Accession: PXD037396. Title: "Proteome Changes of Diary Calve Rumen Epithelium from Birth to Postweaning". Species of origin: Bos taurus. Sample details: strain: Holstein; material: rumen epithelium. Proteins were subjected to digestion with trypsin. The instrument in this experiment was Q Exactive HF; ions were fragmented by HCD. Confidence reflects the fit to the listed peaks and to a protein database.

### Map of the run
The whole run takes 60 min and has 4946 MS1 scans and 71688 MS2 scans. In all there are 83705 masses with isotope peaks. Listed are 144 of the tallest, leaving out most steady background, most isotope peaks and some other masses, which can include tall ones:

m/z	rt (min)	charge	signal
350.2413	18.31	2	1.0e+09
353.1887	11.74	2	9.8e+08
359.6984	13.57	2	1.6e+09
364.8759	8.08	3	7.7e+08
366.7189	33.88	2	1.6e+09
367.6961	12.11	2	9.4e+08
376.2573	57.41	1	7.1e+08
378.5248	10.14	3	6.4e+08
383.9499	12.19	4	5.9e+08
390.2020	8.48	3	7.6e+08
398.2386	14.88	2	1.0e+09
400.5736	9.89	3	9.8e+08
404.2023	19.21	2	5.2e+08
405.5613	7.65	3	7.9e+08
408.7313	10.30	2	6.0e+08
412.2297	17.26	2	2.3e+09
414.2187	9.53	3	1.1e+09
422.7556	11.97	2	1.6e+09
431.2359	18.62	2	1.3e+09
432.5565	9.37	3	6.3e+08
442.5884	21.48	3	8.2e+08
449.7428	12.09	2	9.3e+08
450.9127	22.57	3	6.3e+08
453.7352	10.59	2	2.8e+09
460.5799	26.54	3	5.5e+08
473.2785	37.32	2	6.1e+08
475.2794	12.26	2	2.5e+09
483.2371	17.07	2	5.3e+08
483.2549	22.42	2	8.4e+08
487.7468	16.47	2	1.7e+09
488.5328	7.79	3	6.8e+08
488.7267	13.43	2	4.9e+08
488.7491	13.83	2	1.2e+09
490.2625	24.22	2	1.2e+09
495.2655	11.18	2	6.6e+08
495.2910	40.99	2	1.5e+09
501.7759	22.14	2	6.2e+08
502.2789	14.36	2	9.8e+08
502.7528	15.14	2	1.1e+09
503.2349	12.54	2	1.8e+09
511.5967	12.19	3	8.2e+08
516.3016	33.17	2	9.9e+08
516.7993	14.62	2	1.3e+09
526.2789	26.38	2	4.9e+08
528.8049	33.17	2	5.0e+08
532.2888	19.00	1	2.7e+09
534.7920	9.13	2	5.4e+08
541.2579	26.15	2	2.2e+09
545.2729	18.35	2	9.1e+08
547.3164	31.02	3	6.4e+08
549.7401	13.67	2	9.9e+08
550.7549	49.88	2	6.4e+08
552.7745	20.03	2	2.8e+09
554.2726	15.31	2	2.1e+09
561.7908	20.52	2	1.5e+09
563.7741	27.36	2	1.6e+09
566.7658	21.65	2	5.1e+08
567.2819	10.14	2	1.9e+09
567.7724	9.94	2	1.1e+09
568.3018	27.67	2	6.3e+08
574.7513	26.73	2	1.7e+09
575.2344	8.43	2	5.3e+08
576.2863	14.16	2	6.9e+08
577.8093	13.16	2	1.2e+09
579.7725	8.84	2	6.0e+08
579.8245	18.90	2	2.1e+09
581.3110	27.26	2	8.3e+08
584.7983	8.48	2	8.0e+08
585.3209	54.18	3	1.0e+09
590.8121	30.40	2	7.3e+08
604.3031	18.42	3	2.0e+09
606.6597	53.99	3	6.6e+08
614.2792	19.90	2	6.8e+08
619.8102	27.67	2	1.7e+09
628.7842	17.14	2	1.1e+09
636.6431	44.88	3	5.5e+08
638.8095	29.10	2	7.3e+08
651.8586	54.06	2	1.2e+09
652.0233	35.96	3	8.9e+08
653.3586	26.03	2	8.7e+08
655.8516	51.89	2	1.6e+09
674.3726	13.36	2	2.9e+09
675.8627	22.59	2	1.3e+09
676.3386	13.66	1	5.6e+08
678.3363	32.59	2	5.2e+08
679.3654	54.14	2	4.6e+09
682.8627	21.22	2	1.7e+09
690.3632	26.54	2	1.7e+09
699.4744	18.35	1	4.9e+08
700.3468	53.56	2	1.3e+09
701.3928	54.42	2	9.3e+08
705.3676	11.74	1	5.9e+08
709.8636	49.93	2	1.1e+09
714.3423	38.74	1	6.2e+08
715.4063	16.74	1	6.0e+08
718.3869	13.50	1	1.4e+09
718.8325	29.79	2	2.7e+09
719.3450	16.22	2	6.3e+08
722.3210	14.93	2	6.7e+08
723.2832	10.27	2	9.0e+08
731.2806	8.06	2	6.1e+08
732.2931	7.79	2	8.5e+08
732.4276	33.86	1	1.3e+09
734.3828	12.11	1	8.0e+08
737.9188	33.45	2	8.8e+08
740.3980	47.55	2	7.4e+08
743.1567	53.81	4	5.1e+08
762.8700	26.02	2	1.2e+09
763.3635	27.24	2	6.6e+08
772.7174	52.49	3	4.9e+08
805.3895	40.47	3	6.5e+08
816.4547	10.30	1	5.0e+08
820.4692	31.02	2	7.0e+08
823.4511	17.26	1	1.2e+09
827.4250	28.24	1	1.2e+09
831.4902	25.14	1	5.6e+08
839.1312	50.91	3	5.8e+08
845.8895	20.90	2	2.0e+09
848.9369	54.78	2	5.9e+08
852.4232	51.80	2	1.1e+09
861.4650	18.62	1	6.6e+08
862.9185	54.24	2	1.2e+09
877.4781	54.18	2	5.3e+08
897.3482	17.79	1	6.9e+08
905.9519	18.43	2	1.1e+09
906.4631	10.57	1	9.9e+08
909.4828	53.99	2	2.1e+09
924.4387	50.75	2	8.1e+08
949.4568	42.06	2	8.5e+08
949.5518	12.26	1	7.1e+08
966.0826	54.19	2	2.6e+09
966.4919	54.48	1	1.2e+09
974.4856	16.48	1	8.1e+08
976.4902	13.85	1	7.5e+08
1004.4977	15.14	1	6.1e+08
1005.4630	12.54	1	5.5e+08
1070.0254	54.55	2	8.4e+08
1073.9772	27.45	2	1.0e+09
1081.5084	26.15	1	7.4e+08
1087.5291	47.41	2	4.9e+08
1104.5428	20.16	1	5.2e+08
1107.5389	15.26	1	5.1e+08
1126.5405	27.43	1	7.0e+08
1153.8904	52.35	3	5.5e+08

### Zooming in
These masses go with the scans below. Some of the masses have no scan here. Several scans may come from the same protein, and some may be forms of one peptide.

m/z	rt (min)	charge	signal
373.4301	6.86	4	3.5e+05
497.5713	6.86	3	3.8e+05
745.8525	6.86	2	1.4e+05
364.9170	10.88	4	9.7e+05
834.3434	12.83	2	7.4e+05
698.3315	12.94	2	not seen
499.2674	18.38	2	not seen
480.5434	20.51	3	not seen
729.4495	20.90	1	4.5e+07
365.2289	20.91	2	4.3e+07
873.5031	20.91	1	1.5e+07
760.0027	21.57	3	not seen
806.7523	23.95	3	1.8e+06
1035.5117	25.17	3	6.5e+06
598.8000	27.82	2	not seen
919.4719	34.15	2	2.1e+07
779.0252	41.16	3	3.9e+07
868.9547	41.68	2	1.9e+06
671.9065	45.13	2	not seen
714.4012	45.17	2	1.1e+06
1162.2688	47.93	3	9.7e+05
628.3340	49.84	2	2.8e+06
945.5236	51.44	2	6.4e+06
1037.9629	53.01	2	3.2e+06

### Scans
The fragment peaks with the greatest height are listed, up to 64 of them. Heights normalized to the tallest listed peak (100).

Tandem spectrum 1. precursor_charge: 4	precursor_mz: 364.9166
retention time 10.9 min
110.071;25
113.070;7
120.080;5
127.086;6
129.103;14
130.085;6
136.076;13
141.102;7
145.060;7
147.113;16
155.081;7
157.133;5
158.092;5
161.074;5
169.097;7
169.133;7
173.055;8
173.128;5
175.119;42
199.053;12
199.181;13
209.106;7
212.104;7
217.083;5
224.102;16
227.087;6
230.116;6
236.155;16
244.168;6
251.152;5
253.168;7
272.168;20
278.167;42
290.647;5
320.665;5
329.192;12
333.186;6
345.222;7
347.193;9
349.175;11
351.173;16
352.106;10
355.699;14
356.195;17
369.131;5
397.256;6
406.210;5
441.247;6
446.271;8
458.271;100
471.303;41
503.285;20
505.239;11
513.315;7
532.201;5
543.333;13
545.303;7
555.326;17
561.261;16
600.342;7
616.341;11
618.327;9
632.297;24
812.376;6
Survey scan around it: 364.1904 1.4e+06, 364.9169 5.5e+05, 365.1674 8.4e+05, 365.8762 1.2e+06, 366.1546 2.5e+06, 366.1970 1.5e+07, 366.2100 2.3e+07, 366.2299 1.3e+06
Leading candidate: C(cam)AHYIDGPHC(cam)VK
Confidence: high
Peak labels: 147.113 -> y1 +K | 406.210 -> y3 +C(cam)V | 320.665 -> y5++ +PH | 349.175 -> y6++ +G | 812.376 -> y7 +D | 369.131 -> b3 +C(cam)AH | 532.201 -> b4 +Y | 129.103 -> y1-H2O | 130.085 -> y1-NH3 | 110.071 -> immonium H | 136.076 -> immonium Y

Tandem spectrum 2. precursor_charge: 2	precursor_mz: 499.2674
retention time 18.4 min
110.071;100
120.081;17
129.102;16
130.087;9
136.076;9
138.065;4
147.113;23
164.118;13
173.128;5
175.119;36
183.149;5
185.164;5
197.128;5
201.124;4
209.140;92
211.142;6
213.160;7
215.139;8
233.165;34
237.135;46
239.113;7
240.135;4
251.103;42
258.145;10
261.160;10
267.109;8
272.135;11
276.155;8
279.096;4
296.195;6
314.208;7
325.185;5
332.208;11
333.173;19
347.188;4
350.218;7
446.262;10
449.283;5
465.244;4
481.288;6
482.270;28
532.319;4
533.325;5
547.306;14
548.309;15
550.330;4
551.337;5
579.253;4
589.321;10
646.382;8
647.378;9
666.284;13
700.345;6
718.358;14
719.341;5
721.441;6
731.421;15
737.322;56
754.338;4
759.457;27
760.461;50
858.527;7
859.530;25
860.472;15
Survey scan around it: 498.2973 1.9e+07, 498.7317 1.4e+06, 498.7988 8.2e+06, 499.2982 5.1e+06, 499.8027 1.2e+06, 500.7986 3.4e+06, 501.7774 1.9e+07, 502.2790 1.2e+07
Leading candidate: HEMLQALR
Confidence: high
Peak labels: 175.119 -> y1 +R | 731.421 -> y6 | 860.472 -> y7 +E | 267.109 -> b2 +HE | 239.113 -> a2 | 110.071 -> immonium H
Probably mixed in: HVLVTLGEK, charge 2, m/z 498.30; its peaks: 147.113 -> y1 | 237.135 -> b2 | 276.155 -> y2 | 350.218 -> b3 | 446.262 -> y4 | 449.283 -> b4 | 547.306 -> y5 | 646.382 -> y6 | 759.457 -> y7 | 858.527 -> y8

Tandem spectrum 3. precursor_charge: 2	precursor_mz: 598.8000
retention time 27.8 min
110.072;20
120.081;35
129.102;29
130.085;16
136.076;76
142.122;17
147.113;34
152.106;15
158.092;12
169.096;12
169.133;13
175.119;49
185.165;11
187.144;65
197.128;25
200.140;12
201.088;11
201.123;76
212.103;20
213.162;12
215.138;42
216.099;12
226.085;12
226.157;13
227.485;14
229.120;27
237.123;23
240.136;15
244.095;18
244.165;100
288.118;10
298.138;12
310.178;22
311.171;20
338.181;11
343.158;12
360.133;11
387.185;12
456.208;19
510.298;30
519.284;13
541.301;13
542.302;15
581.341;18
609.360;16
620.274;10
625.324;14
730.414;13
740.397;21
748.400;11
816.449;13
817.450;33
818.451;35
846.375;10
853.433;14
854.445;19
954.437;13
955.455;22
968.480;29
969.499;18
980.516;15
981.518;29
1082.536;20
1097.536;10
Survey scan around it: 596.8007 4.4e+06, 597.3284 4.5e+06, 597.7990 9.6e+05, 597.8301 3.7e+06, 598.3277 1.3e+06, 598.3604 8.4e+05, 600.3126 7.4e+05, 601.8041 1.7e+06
Leading candidate: VENNMVSLYK
Confidence: very high
Peak labels: 147.113 -> y1 +K | 310.178 -> y2 +Y | 510.298 -> y4 +SL | 609.360 -> y5 +V | 740.397 -> y6 +M | 854.445 -> y7 +N | 968.480 -> y8 +N | 1097.536 -> y9 +E | 229.120 -> b2 +VE | 343.158 -> b3 +N | 129.102 -> y1-H2O | 130.085 -> y1-NH3 | 201.123 -> a2 | 360.133 -> int(NNM) | 136.076 -> immonium Y

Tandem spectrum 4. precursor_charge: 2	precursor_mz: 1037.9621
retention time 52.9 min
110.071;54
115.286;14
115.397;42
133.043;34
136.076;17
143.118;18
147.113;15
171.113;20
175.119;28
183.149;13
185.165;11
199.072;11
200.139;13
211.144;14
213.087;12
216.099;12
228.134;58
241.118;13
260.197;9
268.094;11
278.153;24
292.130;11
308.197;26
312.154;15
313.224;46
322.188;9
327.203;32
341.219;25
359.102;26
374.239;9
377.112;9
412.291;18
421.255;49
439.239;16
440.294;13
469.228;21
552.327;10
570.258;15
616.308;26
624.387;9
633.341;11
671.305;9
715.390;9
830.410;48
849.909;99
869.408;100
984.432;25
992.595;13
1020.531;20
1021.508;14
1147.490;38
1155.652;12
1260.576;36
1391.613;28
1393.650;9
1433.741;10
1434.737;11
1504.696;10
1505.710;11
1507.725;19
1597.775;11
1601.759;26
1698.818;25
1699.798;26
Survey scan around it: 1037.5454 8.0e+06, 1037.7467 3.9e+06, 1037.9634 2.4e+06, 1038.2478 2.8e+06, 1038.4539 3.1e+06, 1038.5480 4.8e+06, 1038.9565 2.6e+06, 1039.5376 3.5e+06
Leading candidate: DTC(cam)PPLMLYDPTTYEMK
Confidence: very high
Peak labels: 147.113 -> y1 +K | 278.153 -> y2 +M | 570.258 -> y4 +YE | 671.305 -> y5 +T | 869.408 -> y7 +PT | 984.432 -> y8 +D | 1147.490 -> y9 +Y | 1260.576 -> y10 +L | 1391.613 -> y11 +M | 1504.696 -> y12 +L | 1601.759 -> y13 +P | 1698.818 -> y14 +P | 849.909 -> y14++ | 377.112 -> b3 +DTC(cam) | 199.072 -> b2-H2O | 359.102 -> b3-H2O | 308.197 -> int(PPL) | 439.239 -> int(PPLM) | 133.043 -> immonium C(cam) | 136.076 -> immonium Y | 1505.710 -> y12 iso1
Probably mixed in: LGGIVLPNDGQC(cam)HLENDVYTMSHYYDYPSIAHLVQK, charge 4, m/z 1037.50; its peaks: 171.113 -> b2 | 228.134 -> b3 | 341.219 -> b4 | 374.239 -> y3 | 1155.652 -> y10 | 1433.741 -> y12

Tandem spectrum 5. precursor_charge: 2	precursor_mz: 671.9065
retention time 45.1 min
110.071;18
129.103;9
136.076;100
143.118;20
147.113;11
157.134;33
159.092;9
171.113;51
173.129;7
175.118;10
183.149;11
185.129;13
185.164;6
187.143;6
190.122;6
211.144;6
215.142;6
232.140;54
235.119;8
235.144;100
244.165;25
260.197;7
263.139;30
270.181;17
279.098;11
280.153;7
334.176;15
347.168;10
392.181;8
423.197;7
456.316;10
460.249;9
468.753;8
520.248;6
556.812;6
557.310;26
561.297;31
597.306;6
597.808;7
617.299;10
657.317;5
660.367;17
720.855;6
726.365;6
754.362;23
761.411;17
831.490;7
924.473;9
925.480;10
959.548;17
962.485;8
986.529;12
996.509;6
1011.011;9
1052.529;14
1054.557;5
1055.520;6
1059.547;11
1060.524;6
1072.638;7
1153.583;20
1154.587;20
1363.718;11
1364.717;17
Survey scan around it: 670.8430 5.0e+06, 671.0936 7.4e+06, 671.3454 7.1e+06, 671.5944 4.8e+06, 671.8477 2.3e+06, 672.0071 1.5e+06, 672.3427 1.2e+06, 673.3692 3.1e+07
Leading candidate: VAVIGAGVSGLASLK picked at isotope +1
Confidence: moderate
Peak labels: 147.113 -> y1 +K | 260.197 -> y2 +L | 831.490 -> y9 | 959.548 -> y11 +GA | 1072.638 -> y12 +I | 171.113 -> b2 +VA | 270.181 -> b3 +V | 129.103 -> y1-H2O | 143.118 -> a2

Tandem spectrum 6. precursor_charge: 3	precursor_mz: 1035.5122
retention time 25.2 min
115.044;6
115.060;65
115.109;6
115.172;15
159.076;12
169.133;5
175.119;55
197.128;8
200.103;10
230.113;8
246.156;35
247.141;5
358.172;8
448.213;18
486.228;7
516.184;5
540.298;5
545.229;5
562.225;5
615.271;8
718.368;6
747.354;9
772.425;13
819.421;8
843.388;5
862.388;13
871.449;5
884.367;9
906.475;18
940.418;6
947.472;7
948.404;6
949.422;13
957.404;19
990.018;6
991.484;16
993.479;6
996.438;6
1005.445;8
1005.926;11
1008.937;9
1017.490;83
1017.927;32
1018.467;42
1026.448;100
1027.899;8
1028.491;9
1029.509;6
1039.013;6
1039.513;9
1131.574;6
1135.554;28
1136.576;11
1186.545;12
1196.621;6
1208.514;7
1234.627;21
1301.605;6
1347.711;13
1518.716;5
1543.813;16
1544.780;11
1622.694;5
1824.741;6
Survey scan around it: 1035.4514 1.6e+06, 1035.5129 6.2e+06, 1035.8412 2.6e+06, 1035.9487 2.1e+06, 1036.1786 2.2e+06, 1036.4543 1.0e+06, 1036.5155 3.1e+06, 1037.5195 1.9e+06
Leading candidate: SAAQQELDGKPAS(ph)PTPVIVTSQTANKEEK
Confidence: high
Also possible: SAAQQELDGKPASPT(ph)PVIVTSQTANKEEK, very low
The fragments leave the site open.
Peak labels under the best match: 718.368 -> y6 | 819.421 -> y7 +T | 947.472 -> y8 +Q | 1135.554 -> y10 +TS | 1234.627 -> y11 +V | 1347.711 -> y12 +I | 1543.813 -> y14 +PV | 772.425 -> y14++ | 1039.013 -> y19++ | 1131.574 -> y21++ +GK | 159.076 -> b2 +SA | 230.113 -> b3 +A | 358.172 -> b4 +Q | 486.228 -> b5 +Q | 615.271 -> b6 +E | 843.388 -> b8 +LD | 1028.491 -> b10 +GK | 1017.490 -> y9-NH3 | 990.018 -> y19-H3PO4++ | 1196.621 -> y23-H3PO4++ | 1029.509 -> prec-H2O+++ | 1039.513 -> y19++ iso1

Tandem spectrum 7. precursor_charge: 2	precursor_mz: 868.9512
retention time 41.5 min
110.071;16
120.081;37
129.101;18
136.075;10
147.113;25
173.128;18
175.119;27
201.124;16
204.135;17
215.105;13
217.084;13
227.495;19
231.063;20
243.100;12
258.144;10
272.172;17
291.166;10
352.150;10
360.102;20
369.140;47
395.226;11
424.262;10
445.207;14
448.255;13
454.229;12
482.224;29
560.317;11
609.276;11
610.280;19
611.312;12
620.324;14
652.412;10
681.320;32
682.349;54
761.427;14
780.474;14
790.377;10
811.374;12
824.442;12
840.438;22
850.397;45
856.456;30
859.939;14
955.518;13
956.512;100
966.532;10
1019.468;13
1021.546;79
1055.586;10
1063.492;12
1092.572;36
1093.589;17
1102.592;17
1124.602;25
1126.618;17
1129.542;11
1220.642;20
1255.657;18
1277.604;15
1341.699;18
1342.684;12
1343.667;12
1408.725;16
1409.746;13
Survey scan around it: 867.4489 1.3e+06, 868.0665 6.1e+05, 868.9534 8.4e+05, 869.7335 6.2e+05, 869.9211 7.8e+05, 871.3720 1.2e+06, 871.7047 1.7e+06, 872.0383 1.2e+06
Leading candidate: TVQSTQAPYPTQLFR
Confidence: very high
Peak labels: 175.119 -> y1 +R | 761.427 -> y6 | 1021.546 -> y8 +PY | 1092.572 -> y9 +A | 1220.642 -> y10 +Q | 1408.725 -> y12 +ST | 201.124 -> b2 +TV | 454.229 -> y7-NH3++ | 173.128 -> a2 | 859.939 -> prec-H2O++ | 445.207 -> int(QSTQ) | 120.081 -> immonium F | 136.075 -> immonium Y

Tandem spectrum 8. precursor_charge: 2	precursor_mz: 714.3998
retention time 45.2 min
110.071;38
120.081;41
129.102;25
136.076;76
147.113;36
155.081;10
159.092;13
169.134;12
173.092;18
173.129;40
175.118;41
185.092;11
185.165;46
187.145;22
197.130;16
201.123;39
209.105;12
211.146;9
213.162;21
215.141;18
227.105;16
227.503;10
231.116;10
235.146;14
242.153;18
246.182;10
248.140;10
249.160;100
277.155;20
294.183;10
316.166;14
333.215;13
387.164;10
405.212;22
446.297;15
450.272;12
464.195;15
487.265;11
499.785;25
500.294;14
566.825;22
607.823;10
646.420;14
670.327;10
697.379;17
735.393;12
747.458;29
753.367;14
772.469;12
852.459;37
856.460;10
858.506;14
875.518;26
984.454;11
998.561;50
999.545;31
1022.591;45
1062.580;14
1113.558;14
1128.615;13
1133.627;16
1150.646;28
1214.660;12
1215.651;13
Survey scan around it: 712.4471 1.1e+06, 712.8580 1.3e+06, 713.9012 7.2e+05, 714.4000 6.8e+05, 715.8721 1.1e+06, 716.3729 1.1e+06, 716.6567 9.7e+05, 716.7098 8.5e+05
Leading candidate: YIQFQTTVLSVK picked at isotope +1
Confidence: very high
Peak labels: 147.113 -> y1 +K | 246.182 -> y2 +V | 333.215 -> y3 +S | 446.297 -> y4 +L | 646.420 -> y6 +TV | 747.458 -> y7 +T | 875.518 -> y8 +Q | 1022.591 -> y9 +F | 1150.646 -> y10 +Q | 277.155 -> b2 +YI | 405.212 -> b3 +Q | 129.102 -> y1-H2O | 1133.627 -> y10-NH3 | 566.825 -> y10-H2O++ | 249.160 -> a2 | 120.081 -> immonium F | 136.076 -> immonium Y

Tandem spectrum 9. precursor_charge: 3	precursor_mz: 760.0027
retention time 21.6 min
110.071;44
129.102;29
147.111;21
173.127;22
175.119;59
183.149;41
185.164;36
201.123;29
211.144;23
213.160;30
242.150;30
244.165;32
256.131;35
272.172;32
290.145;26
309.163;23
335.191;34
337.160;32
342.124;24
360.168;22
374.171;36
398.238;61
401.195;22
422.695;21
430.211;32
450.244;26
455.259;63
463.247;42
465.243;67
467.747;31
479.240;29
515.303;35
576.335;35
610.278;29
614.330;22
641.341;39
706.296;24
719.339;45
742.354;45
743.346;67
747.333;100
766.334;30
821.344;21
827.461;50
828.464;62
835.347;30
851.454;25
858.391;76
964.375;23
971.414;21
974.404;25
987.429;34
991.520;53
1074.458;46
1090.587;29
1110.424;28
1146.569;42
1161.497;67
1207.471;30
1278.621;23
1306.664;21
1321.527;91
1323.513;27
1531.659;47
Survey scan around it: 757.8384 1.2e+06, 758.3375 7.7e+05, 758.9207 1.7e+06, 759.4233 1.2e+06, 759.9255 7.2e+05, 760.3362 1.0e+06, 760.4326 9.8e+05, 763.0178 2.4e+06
Leading candidate: AAGHIC(cam)HPLC(cam)SSEGC(cam)WGPGPK
Confidence: very high
Peak labels: 147.111 -> y1 +K | 244.165 -> y2 +P | 398.238 -> y4 +PG | 455.259 -> y5 +G | 641.341 -> y6 +W | 858.391 -> y8 +GC(cam) | 987.429 -> y9 +E | 1074.458 -> y10 +S | 1161.497 -> y11 +S | 1321.527 -> y12 +C(cam) | 1531.659 -> y14 +PL | 766.334 -> y14++ | 971.414 -> y17++ +IC(cam)H | 337.160 -> b4 | 450.244 -> b5 +I | 610.278 -> b6 +C(cam) | 747.333 -> b7 +H | 374.171 -> b7++ | 422.695 -> b8++ +P | 479.240 -> b9++ +L | 129.102 -> y1-H2O | 309.163 -> a4 | 719.339 -> a7 | 183.149 -> int(PL-CO) | 211.144 -> int(PL) | 110.071 -> immonium H

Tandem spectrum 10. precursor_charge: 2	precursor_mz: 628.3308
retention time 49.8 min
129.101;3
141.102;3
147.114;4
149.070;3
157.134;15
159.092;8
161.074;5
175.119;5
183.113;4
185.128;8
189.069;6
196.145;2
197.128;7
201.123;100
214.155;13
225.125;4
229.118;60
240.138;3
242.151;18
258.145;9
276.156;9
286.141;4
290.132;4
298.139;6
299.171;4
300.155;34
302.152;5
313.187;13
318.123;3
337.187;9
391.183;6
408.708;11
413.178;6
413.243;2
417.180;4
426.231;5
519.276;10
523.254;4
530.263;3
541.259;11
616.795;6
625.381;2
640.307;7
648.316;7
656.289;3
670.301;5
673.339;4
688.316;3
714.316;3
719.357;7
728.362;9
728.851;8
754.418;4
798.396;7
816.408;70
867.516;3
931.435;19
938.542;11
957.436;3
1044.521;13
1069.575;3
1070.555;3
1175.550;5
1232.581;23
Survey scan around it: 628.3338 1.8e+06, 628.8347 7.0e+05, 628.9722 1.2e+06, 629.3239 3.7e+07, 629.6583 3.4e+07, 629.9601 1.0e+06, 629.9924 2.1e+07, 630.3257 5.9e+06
Leading candidate: WMALESILHR
Confidence: high
Peak labels: 175.119 -> y1 +R | 625.381 -> y5 | 313.187 -> y5++ | 754.418 -> y6 +E | 867.516 -> y7 +L | 938.542 -> y8 +A | 1069.575 -> y9 +M | 318.123 -> b2 +WM | 290.132 -> a2 | 159.092 -> immonium W

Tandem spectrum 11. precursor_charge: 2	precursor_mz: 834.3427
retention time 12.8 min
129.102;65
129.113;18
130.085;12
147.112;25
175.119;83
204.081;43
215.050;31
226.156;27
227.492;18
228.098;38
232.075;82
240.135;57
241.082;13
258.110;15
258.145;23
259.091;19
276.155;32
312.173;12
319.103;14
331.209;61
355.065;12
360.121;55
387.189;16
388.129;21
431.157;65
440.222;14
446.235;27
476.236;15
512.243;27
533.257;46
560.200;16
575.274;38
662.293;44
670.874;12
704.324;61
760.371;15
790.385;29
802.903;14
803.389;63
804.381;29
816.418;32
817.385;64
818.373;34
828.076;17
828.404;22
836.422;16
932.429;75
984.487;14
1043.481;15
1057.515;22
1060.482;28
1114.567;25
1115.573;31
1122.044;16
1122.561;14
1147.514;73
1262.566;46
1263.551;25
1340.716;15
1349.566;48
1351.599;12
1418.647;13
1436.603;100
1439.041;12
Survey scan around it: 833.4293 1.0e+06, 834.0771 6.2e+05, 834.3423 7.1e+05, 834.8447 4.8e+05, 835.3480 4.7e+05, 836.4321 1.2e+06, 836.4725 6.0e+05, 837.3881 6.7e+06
Leading candidate: AC(cam)SSDSQEVEEDGVR
Confidence: very high
Peak labels: 175.119 -> y1 +R | 331.209 -> y3 +GV | 446.235 -> y4 +D | 575.274 -> y5 +E | 704.324 -> y6 +E | 803.389 -> y7 +V | 932.429 -> y8 +E | 1060.482 -> y9 +Q | 1147.514 -> y10 +S | 1262.566 -> y11 +D | 1349.566 -> y12 +S | 1436.603 -> y13 +S | 232.075 -> b2 +AC(cam) | 319.103 -> b3 +S | 1043.481 -> y9-NH3 | 388.129 -> b4-H2O | 204.081 -> a2 | 241.082 -> int(EE-H2O) | 258.110 -> int(QE) | 259.091 -> int(EE) | 129.113 -> immonium R

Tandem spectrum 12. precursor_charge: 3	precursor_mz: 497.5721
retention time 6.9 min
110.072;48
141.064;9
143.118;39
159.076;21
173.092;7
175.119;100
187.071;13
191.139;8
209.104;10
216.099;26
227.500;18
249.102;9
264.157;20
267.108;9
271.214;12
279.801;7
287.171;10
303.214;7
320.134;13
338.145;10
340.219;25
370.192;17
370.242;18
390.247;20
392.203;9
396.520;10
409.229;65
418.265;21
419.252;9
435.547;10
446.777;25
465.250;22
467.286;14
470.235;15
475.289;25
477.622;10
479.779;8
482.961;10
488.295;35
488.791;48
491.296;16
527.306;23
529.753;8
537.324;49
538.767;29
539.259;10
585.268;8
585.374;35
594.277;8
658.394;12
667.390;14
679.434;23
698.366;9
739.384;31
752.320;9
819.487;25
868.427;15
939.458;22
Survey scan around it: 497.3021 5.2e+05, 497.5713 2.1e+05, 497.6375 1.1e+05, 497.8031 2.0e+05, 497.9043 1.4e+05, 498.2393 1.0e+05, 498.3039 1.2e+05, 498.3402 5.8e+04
Leading candidate: ADVEHAEPDHSKR
Confidence: very high
Peak labels: 175.119 -> y1 +R | 303.214 -> y2 +K | 390.247 -> y3 +S | 527.306 -> y4 +H | 264.157 -> y4++ | 739.384 -> y6 +PD | 370.192 -> y6++ | 868.427 -> y7 +E | 939.458 -> y8 +A | 470.235 -> y8++ | 538.767 -> y9++ +H | 435.547 -> y11+++ +VE | 187.071 -> b2 +AD | 752.320 -> b7 | 529.753 -> y9-H2O++ | 594.277 -> y10-H2O++ | 159.076 -> a2 | 320.134 -> int(EHA-H2O) | 338.145 -> int(EHA) | 110.072 -> immonium H

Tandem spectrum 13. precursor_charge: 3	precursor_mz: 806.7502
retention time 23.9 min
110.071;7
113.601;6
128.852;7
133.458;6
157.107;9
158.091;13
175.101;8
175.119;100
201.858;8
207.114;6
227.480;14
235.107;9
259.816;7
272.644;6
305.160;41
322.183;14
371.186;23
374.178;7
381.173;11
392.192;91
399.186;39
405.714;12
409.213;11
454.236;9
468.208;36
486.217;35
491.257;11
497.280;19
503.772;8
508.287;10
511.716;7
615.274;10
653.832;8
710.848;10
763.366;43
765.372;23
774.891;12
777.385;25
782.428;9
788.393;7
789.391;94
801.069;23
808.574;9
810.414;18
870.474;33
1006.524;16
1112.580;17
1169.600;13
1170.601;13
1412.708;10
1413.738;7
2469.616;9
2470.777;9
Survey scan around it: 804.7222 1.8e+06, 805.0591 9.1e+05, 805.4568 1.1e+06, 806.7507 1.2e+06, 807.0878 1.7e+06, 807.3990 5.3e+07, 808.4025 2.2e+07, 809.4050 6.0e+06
Leading candidate: RPAGSVQNPVYHNQPLYPAPGR
Confidence: high
Peak labels: 175.119 -> y1 +R | 497.280 -> y5 | 870.474 -> y8 +PLY | 1112.580 -> y10 +NQ | 1412.708 -> y12 +YH | 810.414 -> b8 | 405.714 -> b8++ | 454.236 -> b9++ +P | 1006.524 -> b10 +V | 503.772 -> b10++ | 1169.600 -> b11 +Y | 653.832 -> b12++ +H | 710.848 -> b13++ +N | 774.891 -> b14++ +Q | 157.107 -> y1-H2O | 158.091 -> y1-NH3 | 491.257 -> y9-NH3++ | 801.069 -> prec-NH3+++ | 110.071 -> immonium H | 1170.601 -> b11 iso1

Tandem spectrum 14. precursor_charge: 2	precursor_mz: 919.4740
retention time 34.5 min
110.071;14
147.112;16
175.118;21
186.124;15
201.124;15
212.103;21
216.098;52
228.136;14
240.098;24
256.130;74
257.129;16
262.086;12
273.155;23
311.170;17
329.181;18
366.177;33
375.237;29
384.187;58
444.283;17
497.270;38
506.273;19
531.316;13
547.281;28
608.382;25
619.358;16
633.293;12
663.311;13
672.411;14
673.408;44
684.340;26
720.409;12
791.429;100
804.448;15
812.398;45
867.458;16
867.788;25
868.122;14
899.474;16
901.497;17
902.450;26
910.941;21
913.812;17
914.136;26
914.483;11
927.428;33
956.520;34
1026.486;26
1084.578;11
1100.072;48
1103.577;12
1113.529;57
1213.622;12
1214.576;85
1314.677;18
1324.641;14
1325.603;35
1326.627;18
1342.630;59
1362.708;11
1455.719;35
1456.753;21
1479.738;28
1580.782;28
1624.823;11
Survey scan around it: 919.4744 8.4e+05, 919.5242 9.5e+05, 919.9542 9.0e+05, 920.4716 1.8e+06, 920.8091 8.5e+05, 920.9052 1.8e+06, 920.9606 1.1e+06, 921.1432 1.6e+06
Leading candidate: NVPNVTEQPLISAGENR
Confidence: high
Peak labels: 175.118 -> y1 +R | 633.293 -> y6 | 956.520 -> y9 +PLI | 1084.578 -> y10 +Q | 1213.622 -> y11 +E | 1314.677 -> y12 +T | 1624.823 -> y15 +PNV | 311.170 -> b3 +NVP | 506.273 -> b5-H2O | 186.124 -> a2

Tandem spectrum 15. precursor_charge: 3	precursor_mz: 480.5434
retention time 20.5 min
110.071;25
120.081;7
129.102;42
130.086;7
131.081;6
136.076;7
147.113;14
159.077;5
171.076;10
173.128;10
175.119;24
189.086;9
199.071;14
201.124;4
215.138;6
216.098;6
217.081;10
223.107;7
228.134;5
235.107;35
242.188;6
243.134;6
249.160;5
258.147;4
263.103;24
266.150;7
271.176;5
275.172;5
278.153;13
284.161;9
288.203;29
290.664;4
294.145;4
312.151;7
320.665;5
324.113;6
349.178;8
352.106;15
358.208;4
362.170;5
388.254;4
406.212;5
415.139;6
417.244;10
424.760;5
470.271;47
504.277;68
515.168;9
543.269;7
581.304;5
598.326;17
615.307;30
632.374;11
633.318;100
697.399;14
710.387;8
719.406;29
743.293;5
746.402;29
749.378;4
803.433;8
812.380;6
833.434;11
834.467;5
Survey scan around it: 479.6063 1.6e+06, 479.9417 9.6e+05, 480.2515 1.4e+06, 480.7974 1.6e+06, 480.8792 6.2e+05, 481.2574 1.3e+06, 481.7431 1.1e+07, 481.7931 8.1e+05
Leading candidate: C(pyrocam)AHYIDGPHC(cam)VK
Confidence: low
Peak labels: 147.113 -> y1 +K | 406.212 -> y3 +C(cam)V | 543.269 -> y4 +H | 320.665 -> y5++ +P | 349.178 -> y6++ +G | 812.380 -> y7 +D | 352.106 -> b3 +C(pyrocam)AH | 515.168 -> b4 +Y | 743.293 -> b6 +ID | 129.102 -> y1-H2O | 130.086 -> y1-NH3 | 312.151 -> y5-NH3++ | 324.113 -> a3 | 110.071 -> immonium H | 136.076 -> immonium Y

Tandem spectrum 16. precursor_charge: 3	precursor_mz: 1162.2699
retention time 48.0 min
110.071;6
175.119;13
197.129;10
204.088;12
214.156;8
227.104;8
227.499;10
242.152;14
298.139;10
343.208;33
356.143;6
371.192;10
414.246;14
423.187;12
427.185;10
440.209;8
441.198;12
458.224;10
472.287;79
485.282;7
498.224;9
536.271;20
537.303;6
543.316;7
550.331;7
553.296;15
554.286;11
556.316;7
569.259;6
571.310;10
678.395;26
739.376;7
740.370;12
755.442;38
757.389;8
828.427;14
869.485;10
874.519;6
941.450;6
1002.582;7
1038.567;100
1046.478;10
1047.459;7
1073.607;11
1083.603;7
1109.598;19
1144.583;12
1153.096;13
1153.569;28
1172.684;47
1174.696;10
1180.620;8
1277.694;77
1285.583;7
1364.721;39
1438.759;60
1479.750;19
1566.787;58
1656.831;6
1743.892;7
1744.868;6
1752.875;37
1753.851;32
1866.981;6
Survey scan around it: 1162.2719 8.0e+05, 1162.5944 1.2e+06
Leading candidate: TIHVVQPVQAVPEAEAASSMPEETLNPSVPSIR picked at isotope +1
Confidence: high
Peak labels: 175.119 -> y1 +R | 472.287 -> y4 +PSI | 755.442 -> y7 +PSV | 869.485 -> y8 +N | 1083.603 -> y10 +TL | 1438.759 -> y13 +PEE | 1656.831 -> y15 +SM | 1743.892 -> y16 +S | 1566.787 -> y30++ | 550.331 -> b5 | 678.395 -> b6 +Q | 874.519 -> b8 +PV | 1002.582 -> b9 +Q | 1073.607 -> b10 +A | 537.303 -> b10++ | 1172.684 -> b11 +V | 197.129 -> b2-H2O | 298.139 -> int(PEA) | 356.143 -> int(PEE) | 371.192 -> int(SVPS) | 427.185 -> int(PEAE) | 458.224 -> int(ETLN) | 498.224 -> int(PEAEA) | 569.259 -> int(PEAEAA) | 110.071 -> immonium H

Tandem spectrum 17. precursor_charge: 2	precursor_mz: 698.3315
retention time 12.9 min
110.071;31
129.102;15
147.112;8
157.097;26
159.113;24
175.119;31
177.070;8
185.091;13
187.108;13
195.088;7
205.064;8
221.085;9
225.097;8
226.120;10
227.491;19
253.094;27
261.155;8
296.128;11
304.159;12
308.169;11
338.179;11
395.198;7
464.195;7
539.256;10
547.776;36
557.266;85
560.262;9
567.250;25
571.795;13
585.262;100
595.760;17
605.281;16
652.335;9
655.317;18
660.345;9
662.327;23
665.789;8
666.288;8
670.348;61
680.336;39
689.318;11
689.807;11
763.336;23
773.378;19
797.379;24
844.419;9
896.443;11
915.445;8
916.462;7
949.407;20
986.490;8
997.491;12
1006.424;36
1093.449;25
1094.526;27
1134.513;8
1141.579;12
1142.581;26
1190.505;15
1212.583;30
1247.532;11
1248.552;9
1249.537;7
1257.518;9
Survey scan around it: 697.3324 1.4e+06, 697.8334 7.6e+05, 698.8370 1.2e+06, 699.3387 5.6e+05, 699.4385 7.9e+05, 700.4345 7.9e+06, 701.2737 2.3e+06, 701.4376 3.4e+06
Leading candidate: SVDPTVSKDEYR
Confidence: high
Peak labels: 175.119 -> y1 +R | 338.179 -> y2 +Y | 797.379 -> y6 | 896.443 -> y7 +V | 997.491 -> y8 +T | 1094.526 -> y9 +P | 547.776 -> y9++ | 605.281 -> y10++ +D | 187.108 -> b2 +SV | 539.256 -> y9-NH3++ | 159.113 -> a2
Probably mixed in: SPPEAAAPAEETAR, charge 2, m/z 698.84; its peaks: 185.091 -> b2 | 773.378 -> y7 | 915.445 -> y9 | 986.490 -> y10 | 1212.583 -> y12

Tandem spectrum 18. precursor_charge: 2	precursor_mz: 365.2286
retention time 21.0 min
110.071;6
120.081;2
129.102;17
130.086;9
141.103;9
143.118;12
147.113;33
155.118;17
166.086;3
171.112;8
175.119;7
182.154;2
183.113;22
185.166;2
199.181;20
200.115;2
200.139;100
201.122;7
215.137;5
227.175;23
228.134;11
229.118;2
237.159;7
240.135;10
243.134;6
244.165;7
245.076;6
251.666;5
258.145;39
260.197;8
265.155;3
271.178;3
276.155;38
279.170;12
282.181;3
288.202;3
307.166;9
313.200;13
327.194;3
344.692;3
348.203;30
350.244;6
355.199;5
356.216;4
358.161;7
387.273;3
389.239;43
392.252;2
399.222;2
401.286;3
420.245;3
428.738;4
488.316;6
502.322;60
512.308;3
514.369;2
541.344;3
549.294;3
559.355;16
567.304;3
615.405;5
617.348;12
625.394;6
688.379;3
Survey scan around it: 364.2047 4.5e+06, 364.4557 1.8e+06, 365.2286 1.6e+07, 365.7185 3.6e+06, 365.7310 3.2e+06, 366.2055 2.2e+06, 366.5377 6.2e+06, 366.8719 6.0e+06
Leading candidate: AVGILEK
Confidence: high
Peak labels: 147.113 -> y1 +K | 276.155 -> y2 +E | 389.239 -> y3 +L | 502.322 -> y4 +I | 251.666 -> y4++ | 171.112 -> b2 +AV | 228.134 -> b3 +G | 129.102 -> y1-H2O | 130.086 -> y1-NH3 | 258.145 -> y2-H2O | 143.118 -> a2 | 200.139 -> a3 | 199.181 -> int(IL-CO) | 215.137 -> int(LE-CO) | 227.175 -> int(IL) | 243.134 -> int(LE) | 356.216 -> int(ILE)

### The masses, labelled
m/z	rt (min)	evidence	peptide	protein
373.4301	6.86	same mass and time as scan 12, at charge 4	ADVEHAEPDHSKR	GRHL1
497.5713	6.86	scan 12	ADVEHAEPDHSKR	GRHL1
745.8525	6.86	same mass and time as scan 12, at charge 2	ADVEHAEPDHSKR	GRHL1
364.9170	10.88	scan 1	C(cam)AHYIDGPHC(cam)VK	EGFR
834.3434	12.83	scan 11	AC(cam)SSDSQEVEEDGVR	EGFR
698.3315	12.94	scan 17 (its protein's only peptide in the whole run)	SVDPTVSKDEYR	SCGB2A2 (rests on one peptide)
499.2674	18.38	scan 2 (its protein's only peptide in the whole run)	HEMLQALR	CHP2 (rests on one peptide)
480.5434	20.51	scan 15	C(pyrocam)AHYIDGPHC(cam)VK (only a guess)	EGFR, if the peptide is right
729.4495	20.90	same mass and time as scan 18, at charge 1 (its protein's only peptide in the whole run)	AVGILEK	CAMKK2 (rests on one peptide)
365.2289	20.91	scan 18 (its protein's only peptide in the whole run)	AVGILEK	CAMKK2 (rests on one peptide)
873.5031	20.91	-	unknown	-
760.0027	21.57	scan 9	AAGHIC(cam)HPLC(cam)SSEGC(cam)WGPGPK	EGFR
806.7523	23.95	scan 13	RPAGSVQNPVYHNQPLYPAPGR	EGFR
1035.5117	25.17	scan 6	SAAQQELDGKPAS(ph)PTPVIVTSQTANKEEK (site uncertain)	COPB2
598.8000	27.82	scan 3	VENNMVSLYK	FMO2
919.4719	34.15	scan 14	NVPNVTEQPLISAGENR	GRHL1
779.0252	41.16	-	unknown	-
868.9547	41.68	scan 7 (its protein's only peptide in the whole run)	TVQSTQAPYPTQLFR	ELF1 (rests on one peptide)
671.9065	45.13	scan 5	VAVIGAGVSGLASLK picked at isotope +1 (uncertain)	FMO2, if the peptide is right
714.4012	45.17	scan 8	YIQFQTTVLSVK picked at isotope +1	FMO2
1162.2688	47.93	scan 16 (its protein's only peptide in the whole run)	TIHVVQPVQAVPEAEAASSMPEETLNPSVPSIR picked at isotope +1	ELF1 (rests on one peptide)
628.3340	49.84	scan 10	WMALESILHR	EGFR
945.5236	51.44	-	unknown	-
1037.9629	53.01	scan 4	DTC(cam)PPLMLYDPTTYEMK	EGFR

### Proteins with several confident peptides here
- Scans 1, 4, 9, 10, 11 and 13: 6 peptides of Receptor protein-tyrosine kinase (EGFR, A0A3Q1MHB0). These scans cover residues 262-278, 310-324, 501-521, 582-593, 880-889 and 1099-1120 of its 1209 residues. Scan 15 may belong here too.
- Scans 3 and 8: 2 peptides of Flavin-containing monooxygenase (FMO2, G5E540). These scans cover residues 103-114 and 344-353 of its 532 residues. Scan 5 may belong here too.
- Scans 7 and 16: 2 peptides of ETS-related transcription factor Elf-1 (ELF1, A0JN51). These scans cover residues 370-417 of its 614 residues.
- Scans 12 and 14: 2 peptides of Grainyhead like transcription factor 1 (GRHL1, F6QUX2). These scans cover residues 148-177 of its 696 residues.